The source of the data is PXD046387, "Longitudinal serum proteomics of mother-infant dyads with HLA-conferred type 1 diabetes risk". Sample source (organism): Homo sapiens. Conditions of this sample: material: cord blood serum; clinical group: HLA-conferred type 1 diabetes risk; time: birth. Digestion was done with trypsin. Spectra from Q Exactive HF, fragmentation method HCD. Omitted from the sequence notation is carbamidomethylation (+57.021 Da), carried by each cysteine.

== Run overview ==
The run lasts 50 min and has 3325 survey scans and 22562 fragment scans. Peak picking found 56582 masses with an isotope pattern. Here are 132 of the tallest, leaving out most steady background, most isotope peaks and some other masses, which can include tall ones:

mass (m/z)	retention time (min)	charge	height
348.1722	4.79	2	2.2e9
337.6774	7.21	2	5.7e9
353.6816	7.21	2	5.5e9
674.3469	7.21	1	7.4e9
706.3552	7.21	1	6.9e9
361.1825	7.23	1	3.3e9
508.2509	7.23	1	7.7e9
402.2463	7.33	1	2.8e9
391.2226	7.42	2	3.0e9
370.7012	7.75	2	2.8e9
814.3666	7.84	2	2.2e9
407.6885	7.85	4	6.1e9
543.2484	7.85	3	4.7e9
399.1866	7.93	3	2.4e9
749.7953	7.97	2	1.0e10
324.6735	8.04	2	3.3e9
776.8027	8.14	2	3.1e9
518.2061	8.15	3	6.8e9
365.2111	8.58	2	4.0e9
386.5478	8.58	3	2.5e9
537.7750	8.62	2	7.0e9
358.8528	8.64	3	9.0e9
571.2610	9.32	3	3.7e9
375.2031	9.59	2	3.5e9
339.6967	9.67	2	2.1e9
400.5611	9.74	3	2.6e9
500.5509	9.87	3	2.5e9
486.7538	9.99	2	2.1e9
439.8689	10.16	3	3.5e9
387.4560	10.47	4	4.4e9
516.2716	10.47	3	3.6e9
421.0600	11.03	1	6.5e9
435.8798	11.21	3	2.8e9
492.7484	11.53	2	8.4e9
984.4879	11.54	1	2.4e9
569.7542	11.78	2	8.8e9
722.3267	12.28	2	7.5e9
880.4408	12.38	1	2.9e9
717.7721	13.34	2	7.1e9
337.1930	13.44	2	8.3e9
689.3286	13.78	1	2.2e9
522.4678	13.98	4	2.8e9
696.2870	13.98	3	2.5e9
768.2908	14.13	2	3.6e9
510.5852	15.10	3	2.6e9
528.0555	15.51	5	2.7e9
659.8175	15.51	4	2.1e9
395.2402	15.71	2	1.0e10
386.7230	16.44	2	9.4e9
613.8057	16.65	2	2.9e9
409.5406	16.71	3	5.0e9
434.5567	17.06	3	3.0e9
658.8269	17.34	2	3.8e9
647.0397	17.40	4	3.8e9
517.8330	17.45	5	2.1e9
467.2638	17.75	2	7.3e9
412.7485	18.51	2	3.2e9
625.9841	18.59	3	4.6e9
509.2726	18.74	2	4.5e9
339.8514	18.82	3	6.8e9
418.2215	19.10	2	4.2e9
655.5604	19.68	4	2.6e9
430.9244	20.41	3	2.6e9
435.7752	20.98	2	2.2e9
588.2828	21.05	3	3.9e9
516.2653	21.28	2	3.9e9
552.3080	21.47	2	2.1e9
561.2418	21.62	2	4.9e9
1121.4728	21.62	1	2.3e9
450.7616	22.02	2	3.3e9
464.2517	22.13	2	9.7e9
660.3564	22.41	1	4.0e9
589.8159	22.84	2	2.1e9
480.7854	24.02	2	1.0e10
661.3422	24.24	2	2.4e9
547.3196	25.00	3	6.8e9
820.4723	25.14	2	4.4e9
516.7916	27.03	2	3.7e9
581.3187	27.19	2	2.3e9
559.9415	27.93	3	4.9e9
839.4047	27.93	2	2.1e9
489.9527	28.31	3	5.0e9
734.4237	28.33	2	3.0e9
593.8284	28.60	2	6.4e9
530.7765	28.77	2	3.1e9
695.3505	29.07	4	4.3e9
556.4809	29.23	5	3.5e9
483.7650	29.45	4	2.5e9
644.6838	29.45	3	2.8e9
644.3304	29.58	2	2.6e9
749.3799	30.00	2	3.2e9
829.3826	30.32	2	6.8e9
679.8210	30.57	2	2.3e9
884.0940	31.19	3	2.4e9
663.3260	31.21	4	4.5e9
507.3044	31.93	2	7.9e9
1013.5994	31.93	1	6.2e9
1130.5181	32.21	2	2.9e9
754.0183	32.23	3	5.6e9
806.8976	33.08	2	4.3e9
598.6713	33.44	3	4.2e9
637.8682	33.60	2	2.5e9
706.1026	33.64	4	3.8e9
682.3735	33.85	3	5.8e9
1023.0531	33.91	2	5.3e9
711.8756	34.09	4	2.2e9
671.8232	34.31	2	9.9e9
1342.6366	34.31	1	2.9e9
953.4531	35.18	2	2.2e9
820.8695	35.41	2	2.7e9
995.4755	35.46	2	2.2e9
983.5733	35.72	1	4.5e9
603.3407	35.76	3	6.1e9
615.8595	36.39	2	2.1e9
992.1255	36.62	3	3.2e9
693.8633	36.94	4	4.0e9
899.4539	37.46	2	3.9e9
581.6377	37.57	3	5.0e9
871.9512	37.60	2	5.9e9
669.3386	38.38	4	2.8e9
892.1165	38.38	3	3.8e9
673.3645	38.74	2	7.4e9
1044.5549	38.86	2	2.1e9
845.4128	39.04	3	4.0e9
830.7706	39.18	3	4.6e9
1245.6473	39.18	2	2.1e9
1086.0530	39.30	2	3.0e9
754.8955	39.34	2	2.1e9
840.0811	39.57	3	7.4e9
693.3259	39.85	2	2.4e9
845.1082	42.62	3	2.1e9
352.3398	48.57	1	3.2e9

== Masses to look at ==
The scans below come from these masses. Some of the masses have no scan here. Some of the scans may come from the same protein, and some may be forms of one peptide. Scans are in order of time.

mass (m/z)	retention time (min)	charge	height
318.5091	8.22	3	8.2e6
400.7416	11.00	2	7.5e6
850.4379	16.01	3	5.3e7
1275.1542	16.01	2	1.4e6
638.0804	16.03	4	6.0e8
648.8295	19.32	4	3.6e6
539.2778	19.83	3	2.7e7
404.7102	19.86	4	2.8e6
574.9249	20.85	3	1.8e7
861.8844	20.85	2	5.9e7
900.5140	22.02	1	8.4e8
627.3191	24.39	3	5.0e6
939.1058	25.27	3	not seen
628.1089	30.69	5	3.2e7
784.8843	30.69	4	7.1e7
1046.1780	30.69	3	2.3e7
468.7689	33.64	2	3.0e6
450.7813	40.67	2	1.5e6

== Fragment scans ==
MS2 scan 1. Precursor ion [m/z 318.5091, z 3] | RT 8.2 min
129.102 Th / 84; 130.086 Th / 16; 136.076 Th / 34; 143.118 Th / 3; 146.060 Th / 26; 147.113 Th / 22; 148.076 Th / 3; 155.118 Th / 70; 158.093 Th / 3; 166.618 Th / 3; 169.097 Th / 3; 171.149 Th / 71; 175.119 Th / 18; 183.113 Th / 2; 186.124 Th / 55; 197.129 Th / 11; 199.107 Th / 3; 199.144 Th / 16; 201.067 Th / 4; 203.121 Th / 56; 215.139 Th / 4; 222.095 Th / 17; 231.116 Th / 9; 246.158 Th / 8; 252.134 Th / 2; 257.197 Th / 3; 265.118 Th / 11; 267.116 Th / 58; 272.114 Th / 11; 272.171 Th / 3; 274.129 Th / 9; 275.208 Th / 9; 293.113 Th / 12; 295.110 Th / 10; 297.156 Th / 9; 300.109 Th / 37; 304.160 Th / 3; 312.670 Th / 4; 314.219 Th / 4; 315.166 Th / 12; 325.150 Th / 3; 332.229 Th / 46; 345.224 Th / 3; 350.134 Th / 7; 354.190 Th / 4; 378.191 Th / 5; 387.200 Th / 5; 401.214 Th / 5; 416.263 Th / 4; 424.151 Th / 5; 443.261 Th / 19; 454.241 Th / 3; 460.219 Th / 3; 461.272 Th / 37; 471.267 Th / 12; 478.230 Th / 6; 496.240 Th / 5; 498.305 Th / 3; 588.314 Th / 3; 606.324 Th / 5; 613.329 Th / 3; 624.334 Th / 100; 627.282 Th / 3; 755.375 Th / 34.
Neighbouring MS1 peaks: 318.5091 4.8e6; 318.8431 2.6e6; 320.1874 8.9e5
Fragment ions:
ion	m/z
y1 +K	147.113
y2 +K	275.208
y3 +G	332.229
y3(2+)	166.618
y4 +E	461.272
y5 +Y	624.334
y5(2+)	312.670
y6 +M	755.375
y6(2+)	378.191
b2 +VV	199.144
y1-H2O	129.102
y1-NH3	130.086
y2-H2O	257.197
y3-H2O	314.219
y4-H2O	443.261
y5-H2O	606.324
y5-NH3(2+)	304.160
a2	171.149
internal GK	186.124
internal VM-CO	203.121
internal VM	231.116
internal YE-CO	265.118
internal MY-CO	267.116
internal YE	293.113
internal MY	295.110
internal EGK-H2O	297.156
internal EGK	315.166
internal YEG	350.134
internal MYE	424.151
internal YEGK	478.230
imm. Y	136.076
Potential peptides: {"VVMYEGKK": "high, 99%"}

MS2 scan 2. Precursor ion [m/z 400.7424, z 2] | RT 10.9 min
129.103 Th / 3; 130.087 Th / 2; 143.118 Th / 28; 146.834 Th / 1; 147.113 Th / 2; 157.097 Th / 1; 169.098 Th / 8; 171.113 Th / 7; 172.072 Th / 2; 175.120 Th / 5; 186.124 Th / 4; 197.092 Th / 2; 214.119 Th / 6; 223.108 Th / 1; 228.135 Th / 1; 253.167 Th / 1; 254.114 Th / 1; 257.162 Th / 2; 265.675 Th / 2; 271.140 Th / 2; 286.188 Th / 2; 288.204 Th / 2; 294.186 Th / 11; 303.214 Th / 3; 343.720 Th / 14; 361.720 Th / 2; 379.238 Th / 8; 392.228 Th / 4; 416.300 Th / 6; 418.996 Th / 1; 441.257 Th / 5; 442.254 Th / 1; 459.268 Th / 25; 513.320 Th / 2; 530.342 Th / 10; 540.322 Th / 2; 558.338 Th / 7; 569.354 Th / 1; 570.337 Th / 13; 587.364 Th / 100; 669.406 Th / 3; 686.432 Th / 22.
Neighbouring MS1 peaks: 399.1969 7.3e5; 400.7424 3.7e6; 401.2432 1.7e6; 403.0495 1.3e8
Fragment ions:
ion	m/z
y1 +K	147.113
y2 +R	303.214
y3 +L	416.300
y4 +N	530.342
y4(2+)	265.675
y5 +G	587.364
y5(2+)	294.186
y6 +V	686.432
y6(2+)	343.720
b2 +(+43.01)-AV	214.119
b3 +G	271.140
y1-H2O	129.103
y1-NH3	130.087
y2-NH3	286.188
y4-NH3	513.320
y4-NH3(2+)	257.162
y5-NH3	570.337
y6-NH3	669.406
a2	186.124
p-NH3(2+)	392.228
internal VG	157.097
internal GN	172.072
internal NL	228.135
internal GNLR	441.257
Potential peptides: {"(+43.01)-AVGNLRK": "medium, 80%"}

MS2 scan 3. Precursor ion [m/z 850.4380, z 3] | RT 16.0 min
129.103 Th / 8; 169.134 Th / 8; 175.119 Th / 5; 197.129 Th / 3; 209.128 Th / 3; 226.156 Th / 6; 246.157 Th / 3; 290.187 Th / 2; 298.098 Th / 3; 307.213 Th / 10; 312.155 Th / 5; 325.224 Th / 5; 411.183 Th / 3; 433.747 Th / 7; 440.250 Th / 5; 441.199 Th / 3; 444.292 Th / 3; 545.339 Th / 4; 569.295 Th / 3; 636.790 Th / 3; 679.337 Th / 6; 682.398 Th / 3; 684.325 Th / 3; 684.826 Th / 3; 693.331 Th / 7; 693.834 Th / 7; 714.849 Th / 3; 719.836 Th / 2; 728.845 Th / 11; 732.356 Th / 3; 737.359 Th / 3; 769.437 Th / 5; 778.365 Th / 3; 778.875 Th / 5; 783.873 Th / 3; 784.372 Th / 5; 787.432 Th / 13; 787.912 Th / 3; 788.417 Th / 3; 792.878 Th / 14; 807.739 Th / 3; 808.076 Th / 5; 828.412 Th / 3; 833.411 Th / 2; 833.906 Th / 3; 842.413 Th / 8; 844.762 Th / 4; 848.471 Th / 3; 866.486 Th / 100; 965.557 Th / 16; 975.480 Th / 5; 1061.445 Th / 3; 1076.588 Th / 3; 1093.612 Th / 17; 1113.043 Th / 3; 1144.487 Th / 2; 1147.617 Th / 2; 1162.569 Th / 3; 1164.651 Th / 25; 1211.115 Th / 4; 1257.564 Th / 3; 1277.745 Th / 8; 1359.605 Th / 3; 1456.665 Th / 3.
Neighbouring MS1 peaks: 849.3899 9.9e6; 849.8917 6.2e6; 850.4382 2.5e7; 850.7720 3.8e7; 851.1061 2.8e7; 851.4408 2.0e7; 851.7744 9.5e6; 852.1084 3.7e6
Fragment ions:
ion	m/z
y1 +R	175.119
y2 +A	246.157
y4 +VV	444.292
y5 +T	545.339
y6 +H	682.398
y7 +S	769.437
y8 +P	866.486
y8(2+)	433.747
y9 +V	965.557
y10 +Q	1093.612
y11 +A	1164.651
y12 +L	1277.745
y14(2+) +CH	787.912
y19(2+)	1113.043
y20(2+) +V	1162.569
y21(2+) +P	1211.115
y21(3+)	807.739
b2 +KP	226.156
b3 +V	325.224
b4 +D	440.250
b5 +E	569.295
b6 +Y	732.356
b8 +KD	975.480
b10(2+) +CH	636.790
b11(2+) +L	693.331
b12(2+) +A	728.845
b13(2+) +Q	792.878
b14(2+) +V	842.413
y8-H2O	848.471
y10-NH3	1076.588
y11-NH3	1147.617
b2-NH3	209.128
b3-H2O	307.213
b11-H2O(2+)	684.325
b11-NH3(2+)	684.826
b12-H2O(2+)	719.836
b13-H2O(2+)	783.873
b13-NH3(2+)	784.372
b14-H2O(2+)	833.411
b14-NH3(2+)	833.906
p-NH3(3+)	844.762
internal PV-CO	169.134
internal PV	197.129
internal CH	298.098
internal PVD	312.155
internal CHL	411.183
internal PVDE	441.199
b11(2+) iso1	693.834
y14(2+) iso1	788.417
y21(3+) iso1	808.076
Potential peptides: {"KPVDEYKDCHLAQVPSHTVVAR": "high, 99%"}

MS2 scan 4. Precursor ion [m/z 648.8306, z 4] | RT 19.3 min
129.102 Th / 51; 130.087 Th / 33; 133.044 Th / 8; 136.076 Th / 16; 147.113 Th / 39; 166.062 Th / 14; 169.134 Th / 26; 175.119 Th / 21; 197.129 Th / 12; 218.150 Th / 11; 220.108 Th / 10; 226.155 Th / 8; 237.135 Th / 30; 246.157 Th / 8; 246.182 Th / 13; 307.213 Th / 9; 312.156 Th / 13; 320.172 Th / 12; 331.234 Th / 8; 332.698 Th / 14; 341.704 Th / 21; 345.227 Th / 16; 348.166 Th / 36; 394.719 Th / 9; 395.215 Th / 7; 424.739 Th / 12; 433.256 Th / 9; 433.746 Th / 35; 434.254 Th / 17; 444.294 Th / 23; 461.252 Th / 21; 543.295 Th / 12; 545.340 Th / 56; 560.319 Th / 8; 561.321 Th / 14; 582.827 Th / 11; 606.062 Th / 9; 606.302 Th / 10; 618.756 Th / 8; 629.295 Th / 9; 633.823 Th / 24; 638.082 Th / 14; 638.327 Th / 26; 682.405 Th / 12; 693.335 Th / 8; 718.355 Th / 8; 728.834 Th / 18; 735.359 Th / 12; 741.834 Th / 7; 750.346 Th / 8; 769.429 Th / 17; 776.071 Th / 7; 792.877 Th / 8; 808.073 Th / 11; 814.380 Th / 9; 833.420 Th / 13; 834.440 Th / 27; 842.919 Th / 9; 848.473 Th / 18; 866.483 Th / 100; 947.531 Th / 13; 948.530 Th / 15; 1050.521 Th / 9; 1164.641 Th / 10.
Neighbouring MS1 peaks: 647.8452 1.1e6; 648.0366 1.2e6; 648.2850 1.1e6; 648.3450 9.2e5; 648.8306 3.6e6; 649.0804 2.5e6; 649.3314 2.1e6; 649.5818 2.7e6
Relative to scan 3, the neutral mass is about 43.00 Da heavier. Shared peaks include that scan's y2, y4, y5, y6, y7, y8, y8(2+) and y11. Moved by the same mass, divided by the ion's charge: scan 3's b12(2+) to 750.346, b13(2+) to 814.380.
Fragment ions:
ion	m/z
y1 +R	175.119
y2 +A	246.157
y3 +V	345.227
y4 +V	444.294
y5 +T	545.340
y6 +H	682.405
y6(2+)	341.704
y7 +S	769.429
y8 +P	866.483
y8(2+)	433.746
y11 +AQV	1164.641
y11(2+)	582.827
y18(3+)	718.355
b2 +KP	226.155
b12(2+)	750.346
b13(2+) +Q	814.380
y6-H2O(2+)	332.698
y8-H2O	848.473
y8-H2O(2+)	424.739
y9-H2O	947.531
y9-NH3	948.530
b3-H2O	307.213
b12-NH3(2+)	741.834
internal PV-CO	169.134
internal PV	197.129
internal PVD	312.156
imm. C(cam)	133.044
imm. Y	136.076
Potential peptides: {"KPVDEYK(+43.01)DCHLAQVPSHTVVAR": "medium, 75%"}

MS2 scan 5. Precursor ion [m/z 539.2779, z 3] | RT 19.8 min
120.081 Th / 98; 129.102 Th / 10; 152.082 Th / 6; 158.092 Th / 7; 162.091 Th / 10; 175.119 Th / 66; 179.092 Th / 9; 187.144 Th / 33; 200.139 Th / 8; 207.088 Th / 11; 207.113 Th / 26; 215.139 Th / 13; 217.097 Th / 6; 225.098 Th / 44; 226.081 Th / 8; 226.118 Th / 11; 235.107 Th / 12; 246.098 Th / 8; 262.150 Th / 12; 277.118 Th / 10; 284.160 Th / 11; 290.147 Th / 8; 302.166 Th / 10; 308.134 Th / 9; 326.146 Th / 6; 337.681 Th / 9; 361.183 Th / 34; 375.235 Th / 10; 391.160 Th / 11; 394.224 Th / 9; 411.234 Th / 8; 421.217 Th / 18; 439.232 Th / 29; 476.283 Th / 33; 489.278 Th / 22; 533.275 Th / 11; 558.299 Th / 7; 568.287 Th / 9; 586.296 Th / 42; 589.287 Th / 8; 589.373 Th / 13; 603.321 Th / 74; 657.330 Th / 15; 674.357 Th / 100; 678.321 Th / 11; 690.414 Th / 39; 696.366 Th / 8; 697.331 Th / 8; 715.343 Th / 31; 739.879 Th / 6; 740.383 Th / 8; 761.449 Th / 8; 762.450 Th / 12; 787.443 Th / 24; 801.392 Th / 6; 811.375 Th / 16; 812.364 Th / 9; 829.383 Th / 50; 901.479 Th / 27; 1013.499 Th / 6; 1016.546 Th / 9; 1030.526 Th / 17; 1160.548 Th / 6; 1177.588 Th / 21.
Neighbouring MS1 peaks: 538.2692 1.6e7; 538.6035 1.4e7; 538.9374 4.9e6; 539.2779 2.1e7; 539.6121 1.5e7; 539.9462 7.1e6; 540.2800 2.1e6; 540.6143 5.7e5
Fragment ions:
ion	m/z
y1 +R	175.119
y2 +D	290.147
y3 +A	361.183
y4 +K	489.278
y5 +N	603.321
y5(2+)	302.166
y6 +A	674.357
y6(2+)	337.681
y7 +L	787.443
y7(2+)	394.224
y8 +N	901.479
y9 +E	1030.526
y10 +F	1177.588
y12(2+) +TI	696.366
y13(2+) +S	739.879
b2 +HS	225.098
b3 +T	326.146
b4 +I	439.232
b5 +F	586.296
b6 +E	715.343
b7 +N	829.383
b9 +LA	1013.499
y1-NH3	158.092
y6-NH3	657.330
b2-H2O	207.088
b3-H2O	308.134
b4-H2O	421.217
b5-H2O	568.287
b6-H2O	697.331
b7-H2O	811.375
b7-NH3	812.364
a4	411.234
a5	558.299
a7	801.392
p-H2O(3+)	533.275
internal TI-CO	187.144
internal KA	200.139
internal TI	215.139
internal FE	277.118
internal FEN	391.160
imm. F	120.081
y13(2+) iso1	740.383
Potential peptides: {"HSTIFENLANKADR": "high, 99%"}

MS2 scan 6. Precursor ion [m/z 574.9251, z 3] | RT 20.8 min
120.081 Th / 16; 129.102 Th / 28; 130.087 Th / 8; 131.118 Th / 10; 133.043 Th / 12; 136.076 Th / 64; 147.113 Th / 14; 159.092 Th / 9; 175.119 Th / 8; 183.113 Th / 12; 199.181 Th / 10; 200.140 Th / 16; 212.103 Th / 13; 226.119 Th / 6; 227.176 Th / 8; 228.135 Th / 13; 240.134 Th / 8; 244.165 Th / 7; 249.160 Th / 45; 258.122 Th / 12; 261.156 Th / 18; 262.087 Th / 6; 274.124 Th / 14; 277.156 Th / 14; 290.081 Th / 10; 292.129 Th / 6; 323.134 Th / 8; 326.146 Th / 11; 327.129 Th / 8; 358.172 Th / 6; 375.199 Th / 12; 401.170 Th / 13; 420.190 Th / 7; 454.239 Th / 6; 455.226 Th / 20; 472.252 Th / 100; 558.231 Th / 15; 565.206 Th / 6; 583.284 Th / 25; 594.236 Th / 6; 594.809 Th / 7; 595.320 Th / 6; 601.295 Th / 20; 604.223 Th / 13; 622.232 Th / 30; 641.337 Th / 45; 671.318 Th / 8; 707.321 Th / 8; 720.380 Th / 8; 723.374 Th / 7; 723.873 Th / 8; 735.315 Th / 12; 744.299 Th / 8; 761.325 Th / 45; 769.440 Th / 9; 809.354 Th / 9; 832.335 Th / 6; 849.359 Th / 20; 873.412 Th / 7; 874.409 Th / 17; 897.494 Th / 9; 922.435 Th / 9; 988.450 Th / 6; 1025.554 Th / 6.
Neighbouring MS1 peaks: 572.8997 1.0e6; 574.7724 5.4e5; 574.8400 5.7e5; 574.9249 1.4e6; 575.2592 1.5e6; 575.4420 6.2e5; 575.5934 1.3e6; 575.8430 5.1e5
Fragment ions:
ion	m/z
y1 +K	147.113
y2 +N	261.156
y3 +N	375.199
y4 +P	472.252
y5 +E	601.295
y6 +C	761.325
y7 +L	874.409
y8 +N	988.450
b2 +LC	274.124
b5 +M(+15.99)GS	565.206
b6 +G	622.232
b7 +L	735.315
b8 +N	849.359
y1-H2O	129.102
y1-NH3	130.087
y3-NH3	358.172
y4-H2O	454.239
y4-NH3	455.226
y5-H2O	583.284
y6-NH3	744.299
b6-CH4SO	558.231
b6-H2O	604.223
b7-CH4SO	671.318
b8-NH3	832.335
a6	594.236
a7	707.321
internal LN-CO	200.140
internal PN	212.103
internal LN	228.135
internal CE-CO	262.087
internal CE	290.081
internal PNN	326.146
imm. C(cam)	133.043
Potential peptides: {"LCM(+15.99)GSGLNLCEPNNK": "high, 99%"}

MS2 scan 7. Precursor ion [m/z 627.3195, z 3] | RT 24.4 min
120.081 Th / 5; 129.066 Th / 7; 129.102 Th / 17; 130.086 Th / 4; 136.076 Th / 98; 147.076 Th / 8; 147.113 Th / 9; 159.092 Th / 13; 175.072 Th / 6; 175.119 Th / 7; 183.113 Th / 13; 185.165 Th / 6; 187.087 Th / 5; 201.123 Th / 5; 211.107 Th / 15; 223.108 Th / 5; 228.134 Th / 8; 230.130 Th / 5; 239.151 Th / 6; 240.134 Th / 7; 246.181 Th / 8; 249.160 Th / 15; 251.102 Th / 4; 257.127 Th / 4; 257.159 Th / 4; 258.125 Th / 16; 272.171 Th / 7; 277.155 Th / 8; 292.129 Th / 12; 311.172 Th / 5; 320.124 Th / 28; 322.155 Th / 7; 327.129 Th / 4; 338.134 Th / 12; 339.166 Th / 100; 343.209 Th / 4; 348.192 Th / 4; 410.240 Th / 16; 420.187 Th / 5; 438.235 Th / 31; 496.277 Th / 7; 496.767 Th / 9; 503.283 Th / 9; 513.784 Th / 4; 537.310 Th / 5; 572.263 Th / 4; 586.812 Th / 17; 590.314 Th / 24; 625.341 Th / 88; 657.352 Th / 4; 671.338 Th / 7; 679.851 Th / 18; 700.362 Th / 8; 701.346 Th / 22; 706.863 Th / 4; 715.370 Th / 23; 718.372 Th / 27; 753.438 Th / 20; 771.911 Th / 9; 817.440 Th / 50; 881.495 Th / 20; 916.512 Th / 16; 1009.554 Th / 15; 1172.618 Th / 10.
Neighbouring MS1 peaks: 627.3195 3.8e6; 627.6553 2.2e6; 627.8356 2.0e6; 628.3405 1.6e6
Fragment ions:
ion	m/z
y1 +R	175.119
y2 +P	272.171
y3 +A	343.209
y6 +PGQ	625.341
y7 +K	753.438
y8 +Q	881.495
y9 +Q	1009.554
y10 +Y	1172.618
y10(2+)	586.812
y11(2+) +W	679.851
y12(2+) +A	715.370
y13(2+) +L	771.911
b2 +SS	175.072
b3 +Y	338.134
y9-NH3(2+)	496.767
y11-NH3(2+)	671.338
y12-NH3(2+)	706.863
b3-H2O	320.124
a2	147.076
internal SY-CO	223.108
internal AW-CO	230.130
internal YL-CO	249.160
internal SY	251.102
internal QQ	257.127
internal QK	257.159
internal AW	258.125
internal YL	277.155
internal YQ	292.129
internal YLA	348.192
internal YQQ	420.187
imm. Y	136.076
imm. W	159.092
Potential peptides: {"SSYLAWYQQKPGQAPR": "high, 99%"}

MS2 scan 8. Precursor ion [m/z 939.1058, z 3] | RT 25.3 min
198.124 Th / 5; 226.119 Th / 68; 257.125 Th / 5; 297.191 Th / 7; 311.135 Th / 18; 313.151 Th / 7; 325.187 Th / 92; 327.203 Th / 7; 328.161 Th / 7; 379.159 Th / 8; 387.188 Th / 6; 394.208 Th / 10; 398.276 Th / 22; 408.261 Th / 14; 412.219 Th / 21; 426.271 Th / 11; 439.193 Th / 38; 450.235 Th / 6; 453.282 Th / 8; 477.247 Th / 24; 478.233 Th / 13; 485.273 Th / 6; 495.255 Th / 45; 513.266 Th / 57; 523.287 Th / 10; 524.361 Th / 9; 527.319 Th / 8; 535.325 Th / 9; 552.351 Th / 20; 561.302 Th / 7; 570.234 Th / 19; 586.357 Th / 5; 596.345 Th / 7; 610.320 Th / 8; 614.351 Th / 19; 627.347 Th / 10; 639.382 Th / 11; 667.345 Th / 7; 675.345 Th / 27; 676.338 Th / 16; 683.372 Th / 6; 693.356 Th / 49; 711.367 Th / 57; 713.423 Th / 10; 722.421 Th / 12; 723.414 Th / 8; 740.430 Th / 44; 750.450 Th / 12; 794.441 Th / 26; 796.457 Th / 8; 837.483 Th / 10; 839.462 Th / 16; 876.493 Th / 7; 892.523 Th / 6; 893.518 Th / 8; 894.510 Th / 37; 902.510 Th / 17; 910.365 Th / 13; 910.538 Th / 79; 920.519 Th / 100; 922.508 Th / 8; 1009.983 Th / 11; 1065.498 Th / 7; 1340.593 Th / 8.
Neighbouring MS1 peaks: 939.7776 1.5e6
Fragment ions:
ion	m/z
y8	910.365
y12	1340.593
y19(2+)	1009.983
y20(2+) +Q(-17.03)	1065.498
b3 +QAQ	328.161
b3-NH3	311.135
b4-NH3	439.193
b5-NH3	570.234
Potential peptides: {"QAQQMVQ(-17.03)PQSPVAVSQSKPGCYDNGK": "very low, 30%"}

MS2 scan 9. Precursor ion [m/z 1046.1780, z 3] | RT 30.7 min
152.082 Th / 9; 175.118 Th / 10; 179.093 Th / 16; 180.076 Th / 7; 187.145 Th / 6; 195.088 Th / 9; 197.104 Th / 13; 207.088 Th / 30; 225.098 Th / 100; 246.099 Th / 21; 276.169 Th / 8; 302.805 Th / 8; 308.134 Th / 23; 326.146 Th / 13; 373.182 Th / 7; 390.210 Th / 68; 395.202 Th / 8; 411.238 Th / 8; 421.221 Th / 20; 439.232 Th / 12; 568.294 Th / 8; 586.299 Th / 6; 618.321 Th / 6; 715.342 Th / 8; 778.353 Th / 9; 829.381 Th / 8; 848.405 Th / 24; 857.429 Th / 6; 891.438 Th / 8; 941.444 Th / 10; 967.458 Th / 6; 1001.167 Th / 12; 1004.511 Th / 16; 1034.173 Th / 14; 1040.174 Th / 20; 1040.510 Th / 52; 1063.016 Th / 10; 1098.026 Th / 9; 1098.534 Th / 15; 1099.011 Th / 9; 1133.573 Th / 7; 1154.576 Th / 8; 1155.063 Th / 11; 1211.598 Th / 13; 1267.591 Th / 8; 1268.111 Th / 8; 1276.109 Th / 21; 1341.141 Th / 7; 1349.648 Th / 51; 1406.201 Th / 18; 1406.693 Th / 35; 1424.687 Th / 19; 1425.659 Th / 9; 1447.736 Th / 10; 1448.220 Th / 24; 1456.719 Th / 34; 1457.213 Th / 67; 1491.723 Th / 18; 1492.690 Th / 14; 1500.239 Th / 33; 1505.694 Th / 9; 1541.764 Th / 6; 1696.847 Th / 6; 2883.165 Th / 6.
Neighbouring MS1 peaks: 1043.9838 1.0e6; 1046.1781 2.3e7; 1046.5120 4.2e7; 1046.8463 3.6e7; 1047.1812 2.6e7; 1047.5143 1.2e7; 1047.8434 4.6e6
Compared with scan 5, this peptide measures about 1520.70 Da heavier. Shared peaks include that scan's b2, b3, b4, b5, b6, b7 and y1. Moved by the same mass, divided by the ion's charge: scan 5's y6(2+) to 1098.026 (y18(2+) here), y7(2+) to 1154.576 (y19(2+) here), y12(2+) to 1456.719 (y24(2+) here), y13(2+) to 1500.239 (y25(2+) here).
Fragment ions:
ion	m/z
y1 +R	175.118
y2 +T	276.169
y3 +N	390.210
y5 +LD	618.321
y6 +C	778.353
y7 +L	891.438
y8 +L	1004.511
y9 +E	1133.573
y11 +QY	1424.687
y13(2+) +RD	848.405
y15(2+) +AD	941.444
y18(2+) +ANK	1098.026
y19(2+) +L	1154.576
y20(2+) +N	1211.598
y21(2+) +E	1276.109
y22(2+) +F	1349.648
y23(2+) +I	1406.201
y24(2+) +T	1456.719
y25(2+) +S	1500.239
b2 +HS	225.098
b3 +T	326.146
b4 +I	439.232
b5 +F	586.299
b6 +E	715.342
b7 +N	829.381
y3-NH3	373.182
y11-H2O	1406.693
y21-NH3(2+)	1267.591
y22-NH3(2+)	1341.141
y24-NH3(2+)	1448.220
y25-NH3(2+)	1491.723
b2-H2O	207.088
b3-H2O	308.134
b4-H2O	421.221
b5-H2O	568.294
a2	197.104
a4	411.238
p-H2O(3+)	1040.174
p-NH3(3+)	1040.510
y18(2+) iso1	1098.534
y24(2+) iso1	1457.213
Potential peptides: {"HSTIFENLANKADRDQYELLCLDNTR": "high, 99%"}

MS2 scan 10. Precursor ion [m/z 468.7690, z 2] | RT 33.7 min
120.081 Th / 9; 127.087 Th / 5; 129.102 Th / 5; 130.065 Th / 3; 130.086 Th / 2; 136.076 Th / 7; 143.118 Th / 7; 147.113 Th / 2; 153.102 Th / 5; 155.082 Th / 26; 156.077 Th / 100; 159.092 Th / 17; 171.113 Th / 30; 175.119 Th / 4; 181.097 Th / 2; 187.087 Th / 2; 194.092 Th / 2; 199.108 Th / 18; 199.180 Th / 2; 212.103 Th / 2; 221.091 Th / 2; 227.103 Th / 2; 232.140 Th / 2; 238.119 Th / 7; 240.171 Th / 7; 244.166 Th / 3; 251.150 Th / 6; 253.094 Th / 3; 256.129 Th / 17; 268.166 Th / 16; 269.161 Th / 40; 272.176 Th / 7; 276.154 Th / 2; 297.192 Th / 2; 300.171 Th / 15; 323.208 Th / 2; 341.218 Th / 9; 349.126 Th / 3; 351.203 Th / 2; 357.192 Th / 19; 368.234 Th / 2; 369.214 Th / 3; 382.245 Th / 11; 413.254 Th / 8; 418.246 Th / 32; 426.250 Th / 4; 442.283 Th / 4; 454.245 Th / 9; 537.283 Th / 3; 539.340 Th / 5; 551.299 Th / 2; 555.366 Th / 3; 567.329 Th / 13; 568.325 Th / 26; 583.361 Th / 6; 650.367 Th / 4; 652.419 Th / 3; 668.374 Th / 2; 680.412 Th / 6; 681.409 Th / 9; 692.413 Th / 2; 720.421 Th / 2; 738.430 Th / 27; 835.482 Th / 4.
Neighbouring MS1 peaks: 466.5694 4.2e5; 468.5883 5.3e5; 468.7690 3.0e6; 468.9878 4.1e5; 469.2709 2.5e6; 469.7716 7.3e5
Fragment ions:
ion	m/z
y1 +H	156.077
y2 +L	269.161
y3 +L	382.245
y4 +W	568.325
y5 +I	681.409
y6 +G	738.430
y7 +P	835.482
y7(2+)	418.246
b2 +TP	199.108
b3 +G	256.129
b4 +I	369.214
b6 +WL	668.374
y2-H2O	251.150
b2-H2O	181.097
b3-H2O	238.119
b4-H2O	351.203
b5-H2O	537.283
b6-H2O	650.367
a2	171.113
a4	341.218
internal PG-CO	127.087
internal PG	155.082
internal PGI	268.166
internal IW-CO	272.176
internal IW	300.171
internal GIW	357.192
internal IWL	413.254
internal PGIW	454.245
internal PGIWL	567.329
internal PGIWLL	680.412
imm. W	159.092
Potential peptides: {"TPGIWLLH": "high, 99%"}

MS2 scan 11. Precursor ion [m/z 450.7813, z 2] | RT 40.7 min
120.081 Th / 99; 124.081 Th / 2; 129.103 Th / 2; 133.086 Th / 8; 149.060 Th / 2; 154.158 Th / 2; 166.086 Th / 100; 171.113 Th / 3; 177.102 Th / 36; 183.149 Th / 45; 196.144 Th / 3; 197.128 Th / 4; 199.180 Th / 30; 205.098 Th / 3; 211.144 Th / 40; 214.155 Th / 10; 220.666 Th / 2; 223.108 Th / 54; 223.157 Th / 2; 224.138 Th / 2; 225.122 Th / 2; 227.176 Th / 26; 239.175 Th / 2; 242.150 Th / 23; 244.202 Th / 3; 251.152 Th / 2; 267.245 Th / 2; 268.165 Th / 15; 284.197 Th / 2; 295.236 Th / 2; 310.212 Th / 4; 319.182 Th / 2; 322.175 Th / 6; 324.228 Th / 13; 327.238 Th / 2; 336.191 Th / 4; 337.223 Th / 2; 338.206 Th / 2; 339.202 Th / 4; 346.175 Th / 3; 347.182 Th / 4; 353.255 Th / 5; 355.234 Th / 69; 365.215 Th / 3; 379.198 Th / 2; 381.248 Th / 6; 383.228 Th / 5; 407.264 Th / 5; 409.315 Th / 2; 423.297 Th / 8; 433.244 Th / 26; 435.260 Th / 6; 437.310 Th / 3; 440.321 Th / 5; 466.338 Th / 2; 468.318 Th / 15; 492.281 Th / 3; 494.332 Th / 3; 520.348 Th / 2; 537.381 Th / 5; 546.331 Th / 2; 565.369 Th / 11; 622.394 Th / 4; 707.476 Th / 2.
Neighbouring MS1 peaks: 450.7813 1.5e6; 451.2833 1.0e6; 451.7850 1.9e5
Fragment ions:
ion	m/z
y1 +F	166.086
y2 +G	223.108
y3 +L	336.191
y4 +P	433.244
y5 +L	546.331
b2 +LL	227.176
b3 +Q	355.234
b4 +L	468.318
b5 +P	565.369
y2-H2O	205.098
b3-H2O	337.223
b3-NH3	338.206
a2	199.180
a3	327.238
a4	440.321
internal LG	171.113
internal LP-CO	183.149
internal LP	211.144
internal LQ-CO	214.155
internal LQ	242.150
internal PLG	268.165
internal LPL	324.228
internal QLP	339.202
internal LPLG	381.248
imm. F	120.081
Potential peptides: {"LLQLPLGF": "high, 99%"}

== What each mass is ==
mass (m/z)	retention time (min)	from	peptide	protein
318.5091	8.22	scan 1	VVMYEGKK	THBS1
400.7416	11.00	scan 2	(+43.01)-AVGNLRK (uncertain)	TF, if the peptide is right
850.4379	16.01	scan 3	KPVDEYKDCHLAQVPSHTVVAR	TF
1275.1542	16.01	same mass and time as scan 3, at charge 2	KPVDEYKDCHLAQVPSHTVVAR	TF
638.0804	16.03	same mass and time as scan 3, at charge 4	KPVDEYKDCHLAQVPSHTVVAR	TF
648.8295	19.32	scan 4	KPVDEYK(+43.01)DCHLAQVPSHTVVAR (uncertain)	TF, if the peptide is right
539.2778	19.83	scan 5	HSTIFENLANKADR	TF
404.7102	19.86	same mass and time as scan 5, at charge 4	HSTIFENLANKADR	TF
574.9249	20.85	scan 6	LCM(+15.99)GSGLNLCEPNNK	TF
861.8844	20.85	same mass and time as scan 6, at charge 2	LCM(+15.99)GSGLNLCEPNNK	TF
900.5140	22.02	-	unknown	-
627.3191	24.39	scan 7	SSYLAWYQQKPGQAPR	IGKV3-20 (or a close relative)
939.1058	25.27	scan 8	QAQQMVQ(-17.03)PQSPVAVSQSKPGCYDNGK (only a guess)	FN1, if the peptide is right
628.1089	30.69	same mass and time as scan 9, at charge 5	HSTIFENLANKADRDQYELLCLDNTR	TF
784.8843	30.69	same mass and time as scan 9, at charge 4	HSTIFENLANKADRDQYELLCLDNTR	TF
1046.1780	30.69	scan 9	HSTIFENLANKADRDQYELLCLDNTR	TF
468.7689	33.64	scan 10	TPGIWLLH	CP
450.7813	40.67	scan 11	LLQLPLGF	PGLYRP2

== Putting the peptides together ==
- Scans 3, 5, 6 and 9: 4 peptides of Serotransferrin (TF, P02787). These scans cover residues 226-273 and 516-530 of its 698 residues. Scans 2 and 4 may belong here too.